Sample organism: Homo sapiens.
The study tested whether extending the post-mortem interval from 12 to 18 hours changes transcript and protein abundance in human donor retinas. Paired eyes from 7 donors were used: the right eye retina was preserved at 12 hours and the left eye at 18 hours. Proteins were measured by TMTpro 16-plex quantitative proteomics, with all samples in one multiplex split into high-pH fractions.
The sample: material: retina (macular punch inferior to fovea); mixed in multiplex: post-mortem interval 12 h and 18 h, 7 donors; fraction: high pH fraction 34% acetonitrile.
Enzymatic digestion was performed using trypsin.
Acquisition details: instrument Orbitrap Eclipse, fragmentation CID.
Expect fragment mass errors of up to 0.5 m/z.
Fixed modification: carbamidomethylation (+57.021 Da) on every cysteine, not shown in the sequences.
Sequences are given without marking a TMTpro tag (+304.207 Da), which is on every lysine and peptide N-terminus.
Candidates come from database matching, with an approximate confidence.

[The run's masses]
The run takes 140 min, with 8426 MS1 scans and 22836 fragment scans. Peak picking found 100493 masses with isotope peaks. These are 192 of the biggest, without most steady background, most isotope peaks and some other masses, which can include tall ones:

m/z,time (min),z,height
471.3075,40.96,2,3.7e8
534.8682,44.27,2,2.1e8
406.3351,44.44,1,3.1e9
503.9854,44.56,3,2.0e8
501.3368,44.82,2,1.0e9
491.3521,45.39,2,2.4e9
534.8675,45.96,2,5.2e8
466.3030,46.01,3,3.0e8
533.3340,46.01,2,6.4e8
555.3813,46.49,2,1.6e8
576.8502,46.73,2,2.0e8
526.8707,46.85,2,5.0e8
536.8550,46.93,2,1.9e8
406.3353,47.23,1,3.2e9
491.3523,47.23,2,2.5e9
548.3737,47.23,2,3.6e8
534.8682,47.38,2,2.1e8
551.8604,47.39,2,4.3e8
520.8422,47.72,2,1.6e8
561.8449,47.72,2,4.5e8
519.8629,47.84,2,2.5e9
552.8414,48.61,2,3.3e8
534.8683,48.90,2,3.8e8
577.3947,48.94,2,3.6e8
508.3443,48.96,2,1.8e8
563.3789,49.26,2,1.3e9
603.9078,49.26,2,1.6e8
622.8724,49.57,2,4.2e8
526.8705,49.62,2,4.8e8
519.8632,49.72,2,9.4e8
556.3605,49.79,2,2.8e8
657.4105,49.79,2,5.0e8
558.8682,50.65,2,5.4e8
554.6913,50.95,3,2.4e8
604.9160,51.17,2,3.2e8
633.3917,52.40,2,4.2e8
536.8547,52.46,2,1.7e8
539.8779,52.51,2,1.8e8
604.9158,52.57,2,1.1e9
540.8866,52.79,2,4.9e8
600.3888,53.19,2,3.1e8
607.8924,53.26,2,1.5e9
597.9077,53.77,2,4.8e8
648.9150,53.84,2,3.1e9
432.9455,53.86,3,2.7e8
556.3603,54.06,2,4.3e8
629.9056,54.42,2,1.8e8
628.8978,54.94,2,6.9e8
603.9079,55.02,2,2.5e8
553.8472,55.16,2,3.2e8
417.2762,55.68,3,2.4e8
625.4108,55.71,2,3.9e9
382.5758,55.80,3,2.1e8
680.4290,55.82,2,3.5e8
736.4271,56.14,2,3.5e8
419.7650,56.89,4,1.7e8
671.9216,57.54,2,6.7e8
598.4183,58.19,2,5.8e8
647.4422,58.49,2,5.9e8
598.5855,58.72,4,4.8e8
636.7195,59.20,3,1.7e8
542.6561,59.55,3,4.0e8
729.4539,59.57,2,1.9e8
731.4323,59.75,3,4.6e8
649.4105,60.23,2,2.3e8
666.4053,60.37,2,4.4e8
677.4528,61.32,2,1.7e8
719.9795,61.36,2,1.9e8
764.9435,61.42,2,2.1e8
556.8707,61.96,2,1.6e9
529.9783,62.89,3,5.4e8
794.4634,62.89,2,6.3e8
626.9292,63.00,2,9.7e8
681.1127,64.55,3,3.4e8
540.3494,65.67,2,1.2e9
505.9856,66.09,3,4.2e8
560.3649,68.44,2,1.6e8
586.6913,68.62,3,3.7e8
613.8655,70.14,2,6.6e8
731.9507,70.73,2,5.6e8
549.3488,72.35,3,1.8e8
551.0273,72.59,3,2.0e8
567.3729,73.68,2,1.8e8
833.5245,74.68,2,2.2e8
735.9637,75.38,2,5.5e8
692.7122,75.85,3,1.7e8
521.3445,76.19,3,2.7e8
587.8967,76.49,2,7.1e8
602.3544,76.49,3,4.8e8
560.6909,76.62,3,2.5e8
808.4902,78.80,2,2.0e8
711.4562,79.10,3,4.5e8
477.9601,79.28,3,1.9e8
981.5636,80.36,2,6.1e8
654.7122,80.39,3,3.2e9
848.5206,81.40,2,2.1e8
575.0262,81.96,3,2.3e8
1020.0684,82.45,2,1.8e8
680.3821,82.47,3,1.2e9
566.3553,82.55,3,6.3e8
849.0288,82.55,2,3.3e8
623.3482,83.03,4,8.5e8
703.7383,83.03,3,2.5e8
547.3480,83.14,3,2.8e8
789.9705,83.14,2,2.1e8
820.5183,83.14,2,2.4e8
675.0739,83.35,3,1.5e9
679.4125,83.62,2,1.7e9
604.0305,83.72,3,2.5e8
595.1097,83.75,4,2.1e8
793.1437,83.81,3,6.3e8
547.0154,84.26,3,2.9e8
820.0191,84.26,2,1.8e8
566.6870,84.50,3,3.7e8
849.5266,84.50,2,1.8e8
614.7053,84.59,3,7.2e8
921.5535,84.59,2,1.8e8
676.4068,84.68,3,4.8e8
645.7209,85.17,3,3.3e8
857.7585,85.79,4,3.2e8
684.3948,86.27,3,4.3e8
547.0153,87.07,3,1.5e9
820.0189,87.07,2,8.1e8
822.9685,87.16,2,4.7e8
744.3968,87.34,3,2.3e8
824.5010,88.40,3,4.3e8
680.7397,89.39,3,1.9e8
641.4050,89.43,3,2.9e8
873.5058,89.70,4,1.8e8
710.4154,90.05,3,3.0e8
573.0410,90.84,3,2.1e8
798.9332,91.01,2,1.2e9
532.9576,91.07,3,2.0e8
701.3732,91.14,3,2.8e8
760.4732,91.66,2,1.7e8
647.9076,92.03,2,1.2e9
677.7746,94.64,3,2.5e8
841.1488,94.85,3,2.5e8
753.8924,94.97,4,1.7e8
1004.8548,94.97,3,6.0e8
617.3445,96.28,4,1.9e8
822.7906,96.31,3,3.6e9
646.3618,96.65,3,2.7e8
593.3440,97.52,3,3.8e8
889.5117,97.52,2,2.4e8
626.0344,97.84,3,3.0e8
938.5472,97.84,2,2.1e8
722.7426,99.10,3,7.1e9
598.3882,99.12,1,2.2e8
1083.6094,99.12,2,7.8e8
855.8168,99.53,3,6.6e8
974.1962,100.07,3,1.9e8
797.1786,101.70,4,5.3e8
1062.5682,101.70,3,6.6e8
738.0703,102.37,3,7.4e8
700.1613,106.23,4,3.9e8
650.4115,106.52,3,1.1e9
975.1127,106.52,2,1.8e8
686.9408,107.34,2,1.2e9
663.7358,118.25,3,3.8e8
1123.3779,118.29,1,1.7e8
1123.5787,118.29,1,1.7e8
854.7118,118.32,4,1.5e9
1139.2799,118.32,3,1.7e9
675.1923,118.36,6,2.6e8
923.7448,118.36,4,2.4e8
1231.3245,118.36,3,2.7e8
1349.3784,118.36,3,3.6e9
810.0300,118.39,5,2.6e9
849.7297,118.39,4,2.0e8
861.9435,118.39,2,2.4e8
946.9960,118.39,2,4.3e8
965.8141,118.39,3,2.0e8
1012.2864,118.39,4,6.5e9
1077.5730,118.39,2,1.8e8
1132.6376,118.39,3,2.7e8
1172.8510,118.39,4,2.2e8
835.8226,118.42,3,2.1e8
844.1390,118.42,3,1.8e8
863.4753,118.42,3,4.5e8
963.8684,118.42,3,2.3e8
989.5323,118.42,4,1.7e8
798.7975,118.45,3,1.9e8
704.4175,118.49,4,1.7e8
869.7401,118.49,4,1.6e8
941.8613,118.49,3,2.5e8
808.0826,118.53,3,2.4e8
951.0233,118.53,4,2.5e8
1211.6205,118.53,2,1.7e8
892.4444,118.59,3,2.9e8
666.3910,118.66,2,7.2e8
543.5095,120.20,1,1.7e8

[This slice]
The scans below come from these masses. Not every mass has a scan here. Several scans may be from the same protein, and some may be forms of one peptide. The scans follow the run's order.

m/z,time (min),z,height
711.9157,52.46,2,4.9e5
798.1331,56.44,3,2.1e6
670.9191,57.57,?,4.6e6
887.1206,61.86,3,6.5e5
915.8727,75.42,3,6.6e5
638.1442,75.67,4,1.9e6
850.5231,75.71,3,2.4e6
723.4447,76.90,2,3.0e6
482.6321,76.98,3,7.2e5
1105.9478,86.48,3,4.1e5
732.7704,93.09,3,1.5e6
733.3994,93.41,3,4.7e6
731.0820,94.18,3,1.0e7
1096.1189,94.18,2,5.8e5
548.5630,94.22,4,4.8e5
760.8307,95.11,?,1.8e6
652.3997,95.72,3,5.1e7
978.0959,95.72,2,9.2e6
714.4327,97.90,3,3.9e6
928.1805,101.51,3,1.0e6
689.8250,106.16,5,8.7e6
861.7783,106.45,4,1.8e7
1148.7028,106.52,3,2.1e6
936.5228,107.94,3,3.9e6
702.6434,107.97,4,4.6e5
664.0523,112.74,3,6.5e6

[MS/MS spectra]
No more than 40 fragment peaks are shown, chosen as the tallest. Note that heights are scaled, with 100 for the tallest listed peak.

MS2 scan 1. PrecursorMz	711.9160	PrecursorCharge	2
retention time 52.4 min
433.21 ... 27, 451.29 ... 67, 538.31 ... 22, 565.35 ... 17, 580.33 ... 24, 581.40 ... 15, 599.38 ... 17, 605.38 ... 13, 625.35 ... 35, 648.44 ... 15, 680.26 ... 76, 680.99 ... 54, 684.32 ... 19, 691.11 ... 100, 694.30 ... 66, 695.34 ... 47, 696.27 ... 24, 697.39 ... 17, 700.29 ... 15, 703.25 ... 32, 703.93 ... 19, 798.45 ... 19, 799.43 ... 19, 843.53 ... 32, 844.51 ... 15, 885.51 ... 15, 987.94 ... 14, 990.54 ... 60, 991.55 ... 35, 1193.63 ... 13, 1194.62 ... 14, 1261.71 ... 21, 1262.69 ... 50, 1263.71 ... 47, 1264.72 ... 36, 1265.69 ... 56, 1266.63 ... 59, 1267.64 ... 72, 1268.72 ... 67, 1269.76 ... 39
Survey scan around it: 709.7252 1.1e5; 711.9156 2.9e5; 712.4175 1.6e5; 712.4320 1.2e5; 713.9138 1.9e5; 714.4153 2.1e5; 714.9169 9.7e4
Identified fragments: 433.21 [b1+], 451.29 [y1+], 538.31 [y2+], 580.33 [b2+], 625.35 [y3+], 703.25 [parent-H2O++], 798.45 [b4+], 843.53 [y5+], 844.51 [y5+ isotope], 885.51 [b5+], 990.54 [y6+], 991.55 [y6+ isotope]
Candidates:
* QFFASSK (99%)
Source protein: Laminin subunit alpha-5 (LAMA5, O15230)

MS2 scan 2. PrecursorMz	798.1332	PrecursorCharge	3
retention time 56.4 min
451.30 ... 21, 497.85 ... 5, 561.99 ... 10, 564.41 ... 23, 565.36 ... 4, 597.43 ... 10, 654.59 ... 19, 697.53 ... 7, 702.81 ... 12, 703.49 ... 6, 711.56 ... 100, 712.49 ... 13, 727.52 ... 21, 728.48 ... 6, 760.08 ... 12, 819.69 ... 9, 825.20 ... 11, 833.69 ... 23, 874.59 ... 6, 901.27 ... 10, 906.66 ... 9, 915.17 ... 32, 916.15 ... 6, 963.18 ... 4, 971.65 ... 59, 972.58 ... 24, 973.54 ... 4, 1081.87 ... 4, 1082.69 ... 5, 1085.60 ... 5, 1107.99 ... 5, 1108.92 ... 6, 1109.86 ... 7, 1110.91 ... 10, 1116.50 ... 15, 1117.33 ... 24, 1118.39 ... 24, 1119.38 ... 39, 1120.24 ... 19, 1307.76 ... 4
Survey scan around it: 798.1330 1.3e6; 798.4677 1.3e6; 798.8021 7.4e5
Identified fragments: 451.30 [y1+], 497.85 [b3++], 561.99 [b4++], 564.41 [y2+], 565.36 [y2+ isotope], 597.43 [b5++], 654.59 [b6++], 702.81 [b7-H2O++ or b7-NH3++], 711.56 [b7++], 727.52 [y3+], 728.48 [y3+ isotope], 760.08 [b8++], 819.69 [y11-H2O++], 833.69 [b9++], 874.59 [y4+], 915.17 [b10++], 971.65 [y5+], 972.58 [y5+ isotope], 1085.60 [y6+], 1307.76 [b6+]
Candidates:
* KQEQANNPFYIK (99%)
Source protein: AP-3 complex subunit delta-1 (AP3D1, O14617)

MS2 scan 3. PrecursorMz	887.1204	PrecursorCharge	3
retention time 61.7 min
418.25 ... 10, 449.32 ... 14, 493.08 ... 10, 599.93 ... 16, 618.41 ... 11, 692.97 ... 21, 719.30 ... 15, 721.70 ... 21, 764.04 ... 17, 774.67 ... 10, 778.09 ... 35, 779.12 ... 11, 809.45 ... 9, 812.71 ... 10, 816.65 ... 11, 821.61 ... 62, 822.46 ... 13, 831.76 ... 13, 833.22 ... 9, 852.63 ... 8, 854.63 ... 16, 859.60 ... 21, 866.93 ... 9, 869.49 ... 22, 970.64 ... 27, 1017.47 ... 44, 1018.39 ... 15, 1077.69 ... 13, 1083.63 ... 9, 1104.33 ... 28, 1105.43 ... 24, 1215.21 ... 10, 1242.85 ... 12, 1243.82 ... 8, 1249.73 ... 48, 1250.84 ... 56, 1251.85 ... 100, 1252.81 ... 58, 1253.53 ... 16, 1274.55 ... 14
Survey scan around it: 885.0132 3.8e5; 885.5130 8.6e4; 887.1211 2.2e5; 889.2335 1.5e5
Identified fragments: 418.25 [y3-H2O+], 449.32 [b2++], 493.08 [y4+], 599.93 [b5++], 692.97 [b6++], 719.30 [y6+], 721.70 [b7++ or y13-H2O++], 778.09 [b8++], 821.61 [b9++], 833.22 [y7+ or y15++], 869.49 [a2+], 970.64 [b12++], 1017.47 [y9+], 1018.39 [y9+ isotope], 1083.63 [b14++], 1104.33 [y10+], 1105.43 [y10+ isotope], 1242.85 [b17++], 1274.55 [y12+]
Candidates:
* CKPGFWGLSPSNPEGCTR isolated at M+1 (99%)
Source protein: Laminin subunit alpha-5 (LAMA5, O15230)

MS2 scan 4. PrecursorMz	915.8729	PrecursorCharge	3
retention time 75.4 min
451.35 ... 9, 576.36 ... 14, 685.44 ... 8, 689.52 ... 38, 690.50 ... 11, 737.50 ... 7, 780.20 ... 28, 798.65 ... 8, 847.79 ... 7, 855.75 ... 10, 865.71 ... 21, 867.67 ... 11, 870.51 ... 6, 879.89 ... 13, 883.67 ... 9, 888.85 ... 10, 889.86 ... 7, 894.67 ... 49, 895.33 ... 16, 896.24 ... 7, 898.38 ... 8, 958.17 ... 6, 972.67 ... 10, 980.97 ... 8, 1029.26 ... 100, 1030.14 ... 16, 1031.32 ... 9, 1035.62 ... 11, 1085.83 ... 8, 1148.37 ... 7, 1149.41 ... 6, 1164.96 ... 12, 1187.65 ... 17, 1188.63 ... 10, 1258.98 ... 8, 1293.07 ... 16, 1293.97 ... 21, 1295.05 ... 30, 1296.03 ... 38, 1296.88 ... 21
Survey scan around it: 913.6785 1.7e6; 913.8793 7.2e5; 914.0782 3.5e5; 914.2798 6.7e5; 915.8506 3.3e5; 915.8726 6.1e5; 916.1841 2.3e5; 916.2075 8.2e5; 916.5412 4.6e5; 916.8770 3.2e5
Identified fragments: 451.35 [y1+], 576.36 [b3+], 685.44 [y3+], 689.52 [b4+], 690.50 [b4+ isotope], 780.20 [b10++], 867.67 [y10++], 883.67 [b6+], 980.97 [y12++], 1029.26 [y13++], 1085.83 [y14++], 1148.37 [b16++], 1164.96 [y16++], 1187.65 [y7+], 1188.63 [y7+ isotope]
Candidates:
* LSALPPEGGKPYLESFK (99%)
Source protein: Reticulon-4 (RTN4, Q9NQC3)

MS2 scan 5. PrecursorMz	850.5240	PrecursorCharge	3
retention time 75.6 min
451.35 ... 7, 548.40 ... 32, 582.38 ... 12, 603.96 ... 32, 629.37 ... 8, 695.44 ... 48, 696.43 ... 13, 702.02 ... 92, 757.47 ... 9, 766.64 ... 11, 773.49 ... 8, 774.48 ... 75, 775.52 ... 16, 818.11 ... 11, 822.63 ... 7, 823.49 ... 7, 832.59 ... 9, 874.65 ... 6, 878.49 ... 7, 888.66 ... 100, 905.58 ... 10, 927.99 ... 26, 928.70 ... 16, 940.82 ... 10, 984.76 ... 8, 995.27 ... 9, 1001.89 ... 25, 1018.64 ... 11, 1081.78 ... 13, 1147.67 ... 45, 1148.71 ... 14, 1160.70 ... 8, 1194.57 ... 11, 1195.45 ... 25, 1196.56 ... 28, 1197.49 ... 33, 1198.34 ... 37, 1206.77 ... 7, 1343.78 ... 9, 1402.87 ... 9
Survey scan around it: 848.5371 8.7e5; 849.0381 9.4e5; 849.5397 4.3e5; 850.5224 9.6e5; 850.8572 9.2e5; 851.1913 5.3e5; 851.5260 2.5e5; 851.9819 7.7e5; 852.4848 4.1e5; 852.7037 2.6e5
Identified fragments: 451.35 [y1+], 548.40 [y2+], 582.38 [b2+], 603.96 [y5++], 695.44 [b3+], 696.43 [b3+ isotope], 702.02 [y7++], 757.47 [y4-NH3+ or y8-H2O++], 766.64 [y8++], 774.48 [y4+], 775.52 [y4+ isotope], 823.49 [y9++], 888.66 [b10++], 905.58 [b5+], 927.99 [y11++ or b11-H2O++], 984.76 [y12++], 1001.89 [b12++], 1018.64 [b6+], 1147.67 [b7+], 1148.71 [b7+ isotope], 1206.77 [y5+], 1343.78 [b9+], 1402.87 [y7+]
Candidates:
* NYLPLLEPVKPEPK (99%)
Source protein: RNA-binding protein 27 (RBM27, Q9P2N5)

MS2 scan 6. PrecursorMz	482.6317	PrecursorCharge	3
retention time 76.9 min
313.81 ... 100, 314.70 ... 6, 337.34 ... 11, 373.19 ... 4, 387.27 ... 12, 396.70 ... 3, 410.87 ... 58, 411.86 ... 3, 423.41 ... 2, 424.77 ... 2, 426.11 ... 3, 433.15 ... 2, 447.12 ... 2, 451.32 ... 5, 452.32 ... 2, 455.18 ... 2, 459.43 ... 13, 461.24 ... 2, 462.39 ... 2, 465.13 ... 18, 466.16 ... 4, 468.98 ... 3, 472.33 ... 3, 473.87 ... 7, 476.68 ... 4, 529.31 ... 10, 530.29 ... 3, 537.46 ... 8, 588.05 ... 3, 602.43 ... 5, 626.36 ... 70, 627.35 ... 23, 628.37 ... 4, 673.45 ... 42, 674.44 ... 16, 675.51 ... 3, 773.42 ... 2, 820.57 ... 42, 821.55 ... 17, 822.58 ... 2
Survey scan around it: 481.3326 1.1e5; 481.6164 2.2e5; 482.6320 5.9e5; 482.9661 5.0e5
Identified fragments: 313.81 [y6++], 337.34 [b4++], 373.19 [y3+], 387.27 [y7++], 410.87 [b5++], 459.43 [b6++], 472.33 [y4+], 529.31 [y5+], 530.29 [y5+ isotope], 537.46 [b8++], 588.05 [b9++], 602.43 [b3+], 626.36 [y6+], 627.35 [y6+ isotope], 673.45 [b4+], 674.44 [b4+ isotope], 773.42 [y7+], 820.57 [b5+], 821.55 [b5+ isotope]
Candidates:
* LLAAFPGVTPR (99%)
Source protein: Nischarin (NISCH, Q9Y2I1)

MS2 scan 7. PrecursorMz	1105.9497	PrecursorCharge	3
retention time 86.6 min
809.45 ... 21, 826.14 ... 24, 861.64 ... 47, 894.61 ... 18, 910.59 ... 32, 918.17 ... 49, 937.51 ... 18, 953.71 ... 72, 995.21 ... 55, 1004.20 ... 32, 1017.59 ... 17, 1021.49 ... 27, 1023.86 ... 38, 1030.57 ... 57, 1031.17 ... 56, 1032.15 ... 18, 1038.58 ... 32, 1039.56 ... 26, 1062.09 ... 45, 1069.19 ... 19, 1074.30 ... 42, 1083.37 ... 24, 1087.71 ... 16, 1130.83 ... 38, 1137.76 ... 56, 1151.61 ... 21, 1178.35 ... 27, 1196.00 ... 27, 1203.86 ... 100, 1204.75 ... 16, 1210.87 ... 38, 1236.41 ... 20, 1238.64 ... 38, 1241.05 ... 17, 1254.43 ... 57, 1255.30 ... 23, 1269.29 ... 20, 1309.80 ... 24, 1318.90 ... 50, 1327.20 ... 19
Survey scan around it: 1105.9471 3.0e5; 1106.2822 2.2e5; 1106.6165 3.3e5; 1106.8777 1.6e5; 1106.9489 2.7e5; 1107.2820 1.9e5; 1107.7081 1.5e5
Identified fragments: 809.45 [y4+], 826.14 [b13++], 861.64 [b14++], 910.59 [y5+], 918.17 [b15++], 953.71 [b16++], 1004.20 [b17++], 1021.49 [y6-NH3+], 1023.86 [b24+++], 1038.58 [y6+], 1083.37 [b19++], 1151.61 [y7+], 1203.86 [b21++], 1238.64 [y8+], 1254.43 [b22++], 1309.80 [y9+], 1318.90 [b23++]
Candidates:
* MQLHGIAQPVTAVALATASLQTEKDN (90%)
Source protein: GA-binding protein alpha chain (GABPA, Q06546)

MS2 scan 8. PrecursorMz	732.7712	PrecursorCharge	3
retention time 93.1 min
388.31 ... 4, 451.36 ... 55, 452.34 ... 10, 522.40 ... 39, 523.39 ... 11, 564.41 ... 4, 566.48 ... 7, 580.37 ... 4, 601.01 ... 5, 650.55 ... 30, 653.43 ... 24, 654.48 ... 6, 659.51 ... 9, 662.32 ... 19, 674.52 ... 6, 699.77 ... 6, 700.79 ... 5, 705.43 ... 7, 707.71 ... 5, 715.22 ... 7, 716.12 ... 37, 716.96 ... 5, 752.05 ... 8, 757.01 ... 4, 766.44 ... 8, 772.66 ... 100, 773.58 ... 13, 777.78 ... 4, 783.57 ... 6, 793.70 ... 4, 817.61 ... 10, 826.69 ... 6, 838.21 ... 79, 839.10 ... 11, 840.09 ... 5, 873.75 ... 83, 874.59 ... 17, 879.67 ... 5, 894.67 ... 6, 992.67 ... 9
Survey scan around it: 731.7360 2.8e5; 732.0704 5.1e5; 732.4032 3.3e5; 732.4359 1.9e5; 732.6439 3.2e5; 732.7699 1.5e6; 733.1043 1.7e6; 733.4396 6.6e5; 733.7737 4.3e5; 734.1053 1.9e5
Identified fragments: 451.36 [y1+], 452.34 [y1+ isotope], 522.40 [y2+], 523.39 [y2+ isotope], 566.48 [b8++], 601.01 [b9-H2O++], 650.55 [b10-H2O++], 653.43 [y3+], 654.48 [y3+ isotope], 659.51 [b10++], 716.12 [b11++], 766.44 [y4+], 772.66 [b12++], 838.21 [b13++], 873.75 [b14++], 879.67 [y5+]
Candidates:
* LGSVNENLSVLLMAK (90%)
Source protein: Mitochondrial enolase superfamily member 1 (ENOSF1, Q7L5Y1)

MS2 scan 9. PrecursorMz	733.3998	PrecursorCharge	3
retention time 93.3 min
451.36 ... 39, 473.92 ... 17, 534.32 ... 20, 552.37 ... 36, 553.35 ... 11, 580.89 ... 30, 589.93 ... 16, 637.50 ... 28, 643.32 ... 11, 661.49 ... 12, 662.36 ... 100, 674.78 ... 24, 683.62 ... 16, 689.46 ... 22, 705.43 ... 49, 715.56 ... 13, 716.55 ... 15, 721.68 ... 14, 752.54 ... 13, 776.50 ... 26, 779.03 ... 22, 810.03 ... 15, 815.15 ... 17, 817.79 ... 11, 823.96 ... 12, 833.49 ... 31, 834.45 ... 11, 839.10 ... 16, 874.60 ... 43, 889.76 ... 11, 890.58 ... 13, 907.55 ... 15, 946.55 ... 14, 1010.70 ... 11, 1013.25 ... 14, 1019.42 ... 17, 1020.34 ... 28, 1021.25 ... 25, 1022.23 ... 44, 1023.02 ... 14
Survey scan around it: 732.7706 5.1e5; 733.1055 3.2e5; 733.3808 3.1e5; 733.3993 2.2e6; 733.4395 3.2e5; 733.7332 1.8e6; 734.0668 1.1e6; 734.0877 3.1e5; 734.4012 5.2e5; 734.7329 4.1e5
Identified fragments: 451.36 [y1+], 552.37 [y2+], 553.35 [y2+ isotope], 580.89 [b8-H2O++], 589.93 [b8++], 637.50 [b9-H2O++], 683.62 [y9++], 689.46 [y3+], 776.50 [y4+], 823.96 [b12++], 833.49 [b5+ or y12++], 874.60 [b13++], 907.55 [y5+], 946.55 [b6+]
Candidates:
* DLANDIMTLMSHTK (99%)
Source protein: AP-3 complex subunit delta-1 (AP3D1, O14617)

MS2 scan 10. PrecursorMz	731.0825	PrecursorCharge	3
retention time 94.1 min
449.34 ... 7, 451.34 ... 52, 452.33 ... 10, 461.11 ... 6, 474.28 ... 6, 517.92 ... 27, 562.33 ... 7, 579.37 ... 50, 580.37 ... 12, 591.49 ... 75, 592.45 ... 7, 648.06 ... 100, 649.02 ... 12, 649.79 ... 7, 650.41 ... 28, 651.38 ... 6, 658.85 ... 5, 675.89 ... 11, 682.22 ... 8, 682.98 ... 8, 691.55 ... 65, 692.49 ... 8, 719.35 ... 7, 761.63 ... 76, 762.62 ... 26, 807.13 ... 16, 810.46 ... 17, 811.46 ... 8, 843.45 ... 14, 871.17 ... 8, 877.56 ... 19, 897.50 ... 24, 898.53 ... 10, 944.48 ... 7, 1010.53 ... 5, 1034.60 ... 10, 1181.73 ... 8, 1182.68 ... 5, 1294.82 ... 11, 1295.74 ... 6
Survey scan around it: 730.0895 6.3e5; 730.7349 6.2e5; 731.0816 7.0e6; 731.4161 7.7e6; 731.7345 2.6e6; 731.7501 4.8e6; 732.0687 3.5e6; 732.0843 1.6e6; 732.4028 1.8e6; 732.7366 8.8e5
Identified fragments: 449.34 [y5++], 451.34 [y1+], 452.33 [y1+ isotope], 517.92 [b7++], 562.33 [y2-NH3+], 579.37 [y2+], 580.37 [y2+ isotope], 591.49 [b8++], 648.06 [b9++], 650.41 [y3+], 691.55 [b10++], 807.13 [b12++], 810.46 [y4+], 811.46 [y4+ isotope], 871.17 [b13++], 897.50 [y5+], 898.53 [y5+ isotope], 1010.53 [y6+], 1034.60 [b7+], 1181.73 [b8+], 1182.68 [b8+ isotope], 1294.82 [b9+], 1295.74 [b9+ isotope]
Candidates:
* SLSSLELFLSCAQK (99%)
Source protein: Coiled-coil domain-containing protein 91 (CCDC91, Q7Z6B0)

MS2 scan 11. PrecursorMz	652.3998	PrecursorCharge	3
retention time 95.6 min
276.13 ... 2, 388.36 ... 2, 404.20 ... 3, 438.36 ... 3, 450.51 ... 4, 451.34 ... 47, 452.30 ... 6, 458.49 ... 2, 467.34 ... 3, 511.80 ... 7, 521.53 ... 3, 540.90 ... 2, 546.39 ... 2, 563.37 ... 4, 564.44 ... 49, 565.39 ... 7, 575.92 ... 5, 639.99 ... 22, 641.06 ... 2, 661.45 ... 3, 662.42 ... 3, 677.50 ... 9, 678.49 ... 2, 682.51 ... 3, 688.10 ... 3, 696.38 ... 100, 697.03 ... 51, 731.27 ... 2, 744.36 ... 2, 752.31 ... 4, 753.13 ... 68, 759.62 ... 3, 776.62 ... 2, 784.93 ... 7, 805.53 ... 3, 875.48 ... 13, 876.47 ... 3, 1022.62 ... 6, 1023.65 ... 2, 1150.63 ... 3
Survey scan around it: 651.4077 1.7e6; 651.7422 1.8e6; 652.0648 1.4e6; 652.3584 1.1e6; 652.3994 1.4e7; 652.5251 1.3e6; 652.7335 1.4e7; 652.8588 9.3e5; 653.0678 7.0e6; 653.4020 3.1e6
Identified fragments: 438.36 [b5++], 451.34 [y1+], 452.30 [y1+ isotope], 467.34 [y5++], 511.80 [b6++], 540.90 [y6++], 546.39 [y2-H2O+], 564.44 [y2+], 565.39 [y2+ isotope], 575.92 [b7++], 639.99 [b8++], 677.50 [y3+], 678.49 [y3+ isotope], 696.38 [b9++], 753.13 [b10++], 805.53 [y4+], 875.48 [b5+], 876.47 [b5+ isotope], 1022.62 [b6+], 1023.65 [b6+ isotope], 1150.63 [b7+]
Candidates:
* ITQDIFQQLLK (99%)
Source protein: Methionine--tRNA ligase, cytoplasmic (MARS1, P56192)

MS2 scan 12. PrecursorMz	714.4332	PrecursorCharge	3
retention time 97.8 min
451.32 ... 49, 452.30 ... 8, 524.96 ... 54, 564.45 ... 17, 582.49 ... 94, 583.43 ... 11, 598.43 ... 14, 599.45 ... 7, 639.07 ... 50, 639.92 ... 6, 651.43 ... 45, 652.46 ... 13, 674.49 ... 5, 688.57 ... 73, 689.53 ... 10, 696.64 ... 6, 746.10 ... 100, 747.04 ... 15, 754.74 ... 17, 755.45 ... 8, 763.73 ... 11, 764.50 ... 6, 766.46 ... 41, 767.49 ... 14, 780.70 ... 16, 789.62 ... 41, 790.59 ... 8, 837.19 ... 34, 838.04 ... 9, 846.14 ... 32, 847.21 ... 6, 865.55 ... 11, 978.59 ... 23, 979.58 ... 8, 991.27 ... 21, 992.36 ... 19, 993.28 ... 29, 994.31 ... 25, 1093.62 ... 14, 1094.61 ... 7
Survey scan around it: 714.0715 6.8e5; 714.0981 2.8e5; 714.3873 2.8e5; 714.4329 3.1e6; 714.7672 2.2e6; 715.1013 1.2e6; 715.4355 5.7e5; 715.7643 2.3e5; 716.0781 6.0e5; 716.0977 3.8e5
Identified fragments: 451.32 [y1+], 452.30 [y1+ isotope], 524.96 [b6++], 564.45 [y2+], 582.49 [b7++], 639.07 [b8++], 651.43 [y3+], 652.46 [y3+ isotope], 688.57 [b9++], 746.10 [b10++], 766.46 [y4+], 767.49 [y4+ isotope], 789.62 [b11++], 837.19 [b12-H2O++], 846.14 [b12++], 865.55 [y5+], 978.59 [y6+], 979.58 [y6+ isotope], 1093.62 [y7+], 1094.61 [y7+ isotope]
Candidates:
* RLFLVDDLVDSLK (99%)
Source protein: Reticulon-4 (RTN4, Q9NQC3)

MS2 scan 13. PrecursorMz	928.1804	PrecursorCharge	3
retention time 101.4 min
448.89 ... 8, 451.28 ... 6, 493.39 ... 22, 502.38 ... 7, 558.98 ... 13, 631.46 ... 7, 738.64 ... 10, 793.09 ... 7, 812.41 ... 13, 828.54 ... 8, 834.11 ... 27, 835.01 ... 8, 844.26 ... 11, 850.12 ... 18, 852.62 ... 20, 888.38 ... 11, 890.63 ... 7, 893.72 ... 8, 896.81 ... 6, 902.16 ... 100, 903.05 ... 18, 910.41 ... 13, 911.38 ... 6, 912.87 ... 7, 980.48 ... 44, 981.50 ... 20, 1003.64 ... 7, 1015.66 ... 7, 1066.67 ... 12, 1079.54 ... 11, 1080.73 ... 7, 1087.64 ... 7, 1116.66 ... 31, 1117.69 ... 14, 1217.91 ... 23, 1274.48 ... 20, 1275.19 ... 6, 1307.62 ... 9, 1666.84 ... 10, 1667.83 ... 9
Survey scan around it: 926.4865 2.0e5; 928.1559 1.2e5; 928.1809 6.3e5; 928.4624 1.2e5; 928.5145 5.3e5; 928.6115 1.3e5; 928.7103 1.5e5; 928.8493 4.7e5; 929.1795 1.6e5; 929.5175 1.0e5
Identified fragments: 502.38 [b7++], 558.98 [b8++], 631.46 [b3+], 738.64 [b11++], 828.54 [b5-NH3+], 834.11 [y15++], 852.62 [b13++], 890.63 [y16++], 902.16 [b14++], 980.48 [y9+], 981.50 [y9+ isotope], 1003.64 [b7+], 1066.67 [b17-H2O++], 1079.54 [y10+], 1080.73 [y10+ isotope], 1116.66 [b8+], 1117.69 [b8+ isotope], 1217.91 [b20++], 1274.48 [b21++], 1307.62 [y12+], 1666.84 [y15+], 1667.83 [y15+ isotope]
Candidates:
* NVLITSALPYVNNVPHLGNIIGC (90%)
Source protein: Methionine--tRNA ligase, cytoplasmic (MARS1, P56192)

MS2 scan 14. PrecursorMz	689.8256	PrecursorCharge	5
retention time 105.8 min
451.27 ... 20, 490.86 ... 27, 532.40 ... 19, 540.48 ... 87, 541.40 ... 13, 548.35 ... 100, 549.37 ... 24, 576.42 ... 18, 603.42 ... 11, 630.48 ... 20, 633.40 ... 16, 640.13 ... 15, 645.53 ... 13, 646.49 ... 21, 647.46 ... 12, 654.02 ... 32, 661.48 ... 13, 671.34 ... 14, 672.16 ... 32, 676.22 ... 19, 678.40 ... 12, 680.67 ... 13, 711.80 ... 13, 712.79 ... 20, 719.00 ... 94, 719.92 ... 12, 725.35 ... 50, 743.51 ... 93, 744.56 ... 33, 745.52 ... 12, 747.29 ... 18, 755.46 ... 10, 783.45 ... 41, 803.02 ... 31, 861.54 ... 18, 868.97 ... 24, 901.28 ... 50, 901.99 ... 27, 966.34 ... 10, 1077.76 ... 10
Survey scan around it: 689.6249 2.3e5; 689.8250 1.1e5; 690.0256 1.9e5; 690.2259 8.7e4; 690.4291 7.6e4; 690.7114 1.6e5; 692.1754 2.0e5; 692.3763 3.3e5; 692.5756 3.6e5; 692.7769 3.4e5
Identified fragments: 451.27 [y1+], 490.86 [y3++], 540.48 [y4++], 548.35 [y2+], 549.37 [y2+ isotope], 630.48 [b3+], 743.51 [b4+], 744.56 [b4+ isotope], 868.97 [y19+++], 901.28 [y20+++]
Candidates:
* VLLLPPDVSALATQAEIESIVKPK isolated at M+1 (90%)
Source protein: Reticulon-4 (RTN4, Q9NQC3)

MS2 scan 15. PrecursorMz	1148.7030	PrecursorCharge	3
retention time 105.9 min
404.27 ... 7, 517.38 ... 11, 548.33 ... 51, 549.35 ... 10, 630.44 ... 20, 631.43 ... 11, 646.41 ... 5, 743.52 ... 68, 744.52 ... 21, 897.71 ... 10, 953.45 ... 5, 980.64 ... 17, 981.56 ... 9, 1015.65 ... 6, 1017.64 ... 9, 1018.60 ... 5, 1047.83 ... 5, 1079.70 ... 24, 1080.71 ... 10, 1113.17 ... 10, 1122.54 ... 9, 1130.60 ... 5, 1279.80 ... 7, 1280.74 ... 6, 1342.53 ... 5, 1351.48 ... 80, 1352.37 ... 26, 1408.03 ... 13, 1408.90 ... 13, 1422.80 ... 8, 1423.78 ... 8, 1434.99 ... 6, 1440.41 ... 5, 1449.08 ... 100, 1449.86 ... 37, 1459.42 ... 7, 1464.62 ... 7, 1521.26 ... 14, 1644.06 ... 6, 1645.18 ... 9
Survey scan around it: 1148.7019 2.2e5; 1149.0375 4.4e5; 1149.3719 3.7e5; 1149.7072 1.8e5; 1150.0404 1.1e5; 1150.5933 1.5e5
Identified fragments: 404.27 [b1+], 517.38 [b2+], 548.33 [y2+], 549.35 [y2+ isotope], 630.44 [b3+], 631.43 [b3+ isotope], 743.52 [b4+], 744.52 [b4+ isotope], 897.71 [b15++], 980.64 [y3+], 981.56 [y3+ isotope], 1079.70 [y4+], 1080.71 [y4+ isotope], 1279.80 [y6+], 1280.74 [y6+ isotope], 1351.48 [y20++], 1408.03 [y21++], 1408.90 [y7+], 1422.80 [b11+], 1423.78 [b11+ isotope], 1449.08 [b22++], 1464.62 [y22++], 1521.26 [y23++]
Candidates:
* VLLLPPDVSALATQAEIESIVKPK (90%)
Source protein: Reticulon-4 (RTN4, Q9NQC3)

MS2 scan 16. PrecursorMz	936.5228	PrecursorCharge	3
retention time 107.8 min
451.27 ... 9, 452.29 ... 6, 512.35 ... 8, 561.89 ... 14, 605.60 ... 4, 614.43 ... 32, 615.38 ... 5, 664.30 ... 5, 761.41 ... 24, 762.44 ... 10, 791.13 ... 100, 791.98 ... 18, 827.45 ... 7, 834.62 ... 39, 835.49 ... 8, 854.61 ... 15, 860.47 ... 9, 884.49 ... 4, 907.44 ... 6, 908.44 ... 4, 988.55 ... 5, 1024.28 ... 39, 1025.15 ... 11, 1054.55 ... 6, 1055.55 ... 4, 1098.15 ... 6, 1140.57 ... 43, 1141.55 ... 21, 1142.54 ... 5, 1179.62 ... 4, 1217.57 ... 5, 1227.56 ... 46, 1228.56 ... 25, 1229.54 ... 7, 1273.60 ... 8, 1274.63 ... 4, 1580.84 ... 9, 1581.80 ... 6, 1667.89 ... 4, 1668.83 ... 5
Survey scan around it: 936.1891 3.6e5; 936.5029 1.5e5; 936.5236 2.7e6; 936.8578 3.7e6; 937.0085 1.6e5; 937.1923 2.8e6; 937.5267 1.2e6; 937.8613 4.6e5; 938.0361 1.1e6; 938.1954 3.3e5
Identified fragments: 451.27 [y1+], 614.43 [y2+], 615.38 [y2+ isotope], 664.30 [b3+], 761.41 [y3+], 762.44 [y3+ isotope], 791.13 [y11++], 827.45 [b4+], 834.62 [y12++], 860.47 [y4+], 884.49 [y13++], 988.55 [y5+], 1024.28 [b16++], 1140.57 [b7+], 1141.55 [b7+ isotope], 1179.62 [b18++], 1227.56 [b8+], 1228.56 [b8+ isotope], 1273.60 [y8+], 1274.63 [y8+ isotope], 1580.84 [y11+], 1581.80 [y11+ isotope], 1667.89 [y12+], 1668.83 [y12+ isotope]
Candidates:
* FPDYLTVSPPIGDLQVFYK (99%)
Source protein: Arginine--tRNA ligase, cytoplasmic (RARS1, P54136)

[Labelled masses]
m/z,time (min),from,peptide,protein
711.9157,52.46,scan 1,QFFASSK,LAMA5
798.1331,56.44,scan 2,KQEQANNPFYIK,AP3D1
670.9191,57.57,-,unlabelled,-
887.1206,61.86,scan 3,CKPGFWGLSPSNPEGCTR isolated at M+1,LAMA5
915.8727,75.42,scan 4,LSALPPEGGKPYLESFK,RTN4
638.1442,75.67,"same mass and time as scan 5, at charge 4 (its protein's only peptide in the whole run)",NYLPLLEPVKPEPK,RBM27 (rests on one peptide)
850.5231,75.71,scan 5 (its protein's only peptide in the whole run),NYLPLLEPVKPEPK,RBM27 (rests on one peptide)
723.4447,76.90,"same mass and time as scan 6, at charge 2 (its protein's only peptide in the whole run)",LLAAFPGVTPR,NISCH (rests on one peptide)
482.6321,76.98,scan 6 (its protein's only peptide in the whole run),LLAAFPGVTPR,NISCH (rests on one peptide)
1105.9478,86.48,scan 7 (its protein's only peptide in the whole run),MQLHGIAQPVTAVALATASLQTEKDN,GABPA (rests on one peptide)
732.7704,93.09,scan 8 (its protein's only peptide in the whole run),LGSVNENLSVLLMAK,ENOSF1 (rests on one peptide)
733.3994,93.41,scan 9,DLANDIMTLMSHTK,AP3D1
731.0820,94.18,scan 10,SLSSLELFLSCAQK,CCDC91
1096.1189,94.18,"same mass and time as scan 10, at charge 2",SLSSLELFLSCAQK,CCDC91
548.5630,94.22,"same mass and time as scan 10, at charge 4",SLSSLELFLSCAQK,CCDC91
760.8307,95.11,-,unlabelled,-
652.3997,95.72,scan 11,ITQDIFQQLLK,MARS1
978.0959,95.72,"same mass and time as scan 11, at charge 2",ITQDIFQQLLK,MARS1
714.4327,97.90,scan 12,RLFLVDDLVDSLK,RTN4
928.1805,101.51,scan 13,NVLITSALPYVNNVPHLGNIIGC,MARS1
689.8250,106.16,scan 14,VLLLPPDVSALATQAEIESIVKPK isolated at M+1,RTN4
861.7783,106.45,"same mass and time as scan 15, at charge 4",VLLLPPDVSALATQAEIESIVKPK,RTN4
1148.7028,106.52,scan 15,VLLLPPDVSALATQAEIESIVKPK,RTN4
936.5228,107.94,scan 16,FPDYLTVSPPIGDLQVFYK,RARS1
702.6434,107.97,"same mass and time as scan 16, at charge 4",FPDYLTVSPPIGDLQVFYK,RARS1
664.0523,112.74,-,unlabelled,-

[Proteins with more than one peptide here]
- Scans 1 and 3: 2 peptides of Laminin subunit alpha-5 (LAMA5, O15230). These scans cover residues 186-192 and 758-775 of its 3695 residues.
- Scans 2 and 9: 2 peptides of AP-3 complex subunit delta-1 (AP3D1, O14617). These scans cover residues 146-159 and 673-684 of its 1153 residues.
- Scans 4, 12, 14 and 15: 3 peptides of Reticulon-4 (RTN4, Q9NQC3). These scans cover residues 788-804, 948-971 and 1108-1120 of its 1192 residues.
- Scans 11 and 13: 2 peptides of Methionine--tRNA ligase, cytoplasmic (MARS1, P56192). These scans cover residues 265-287 and 365-375 of its 900 residues.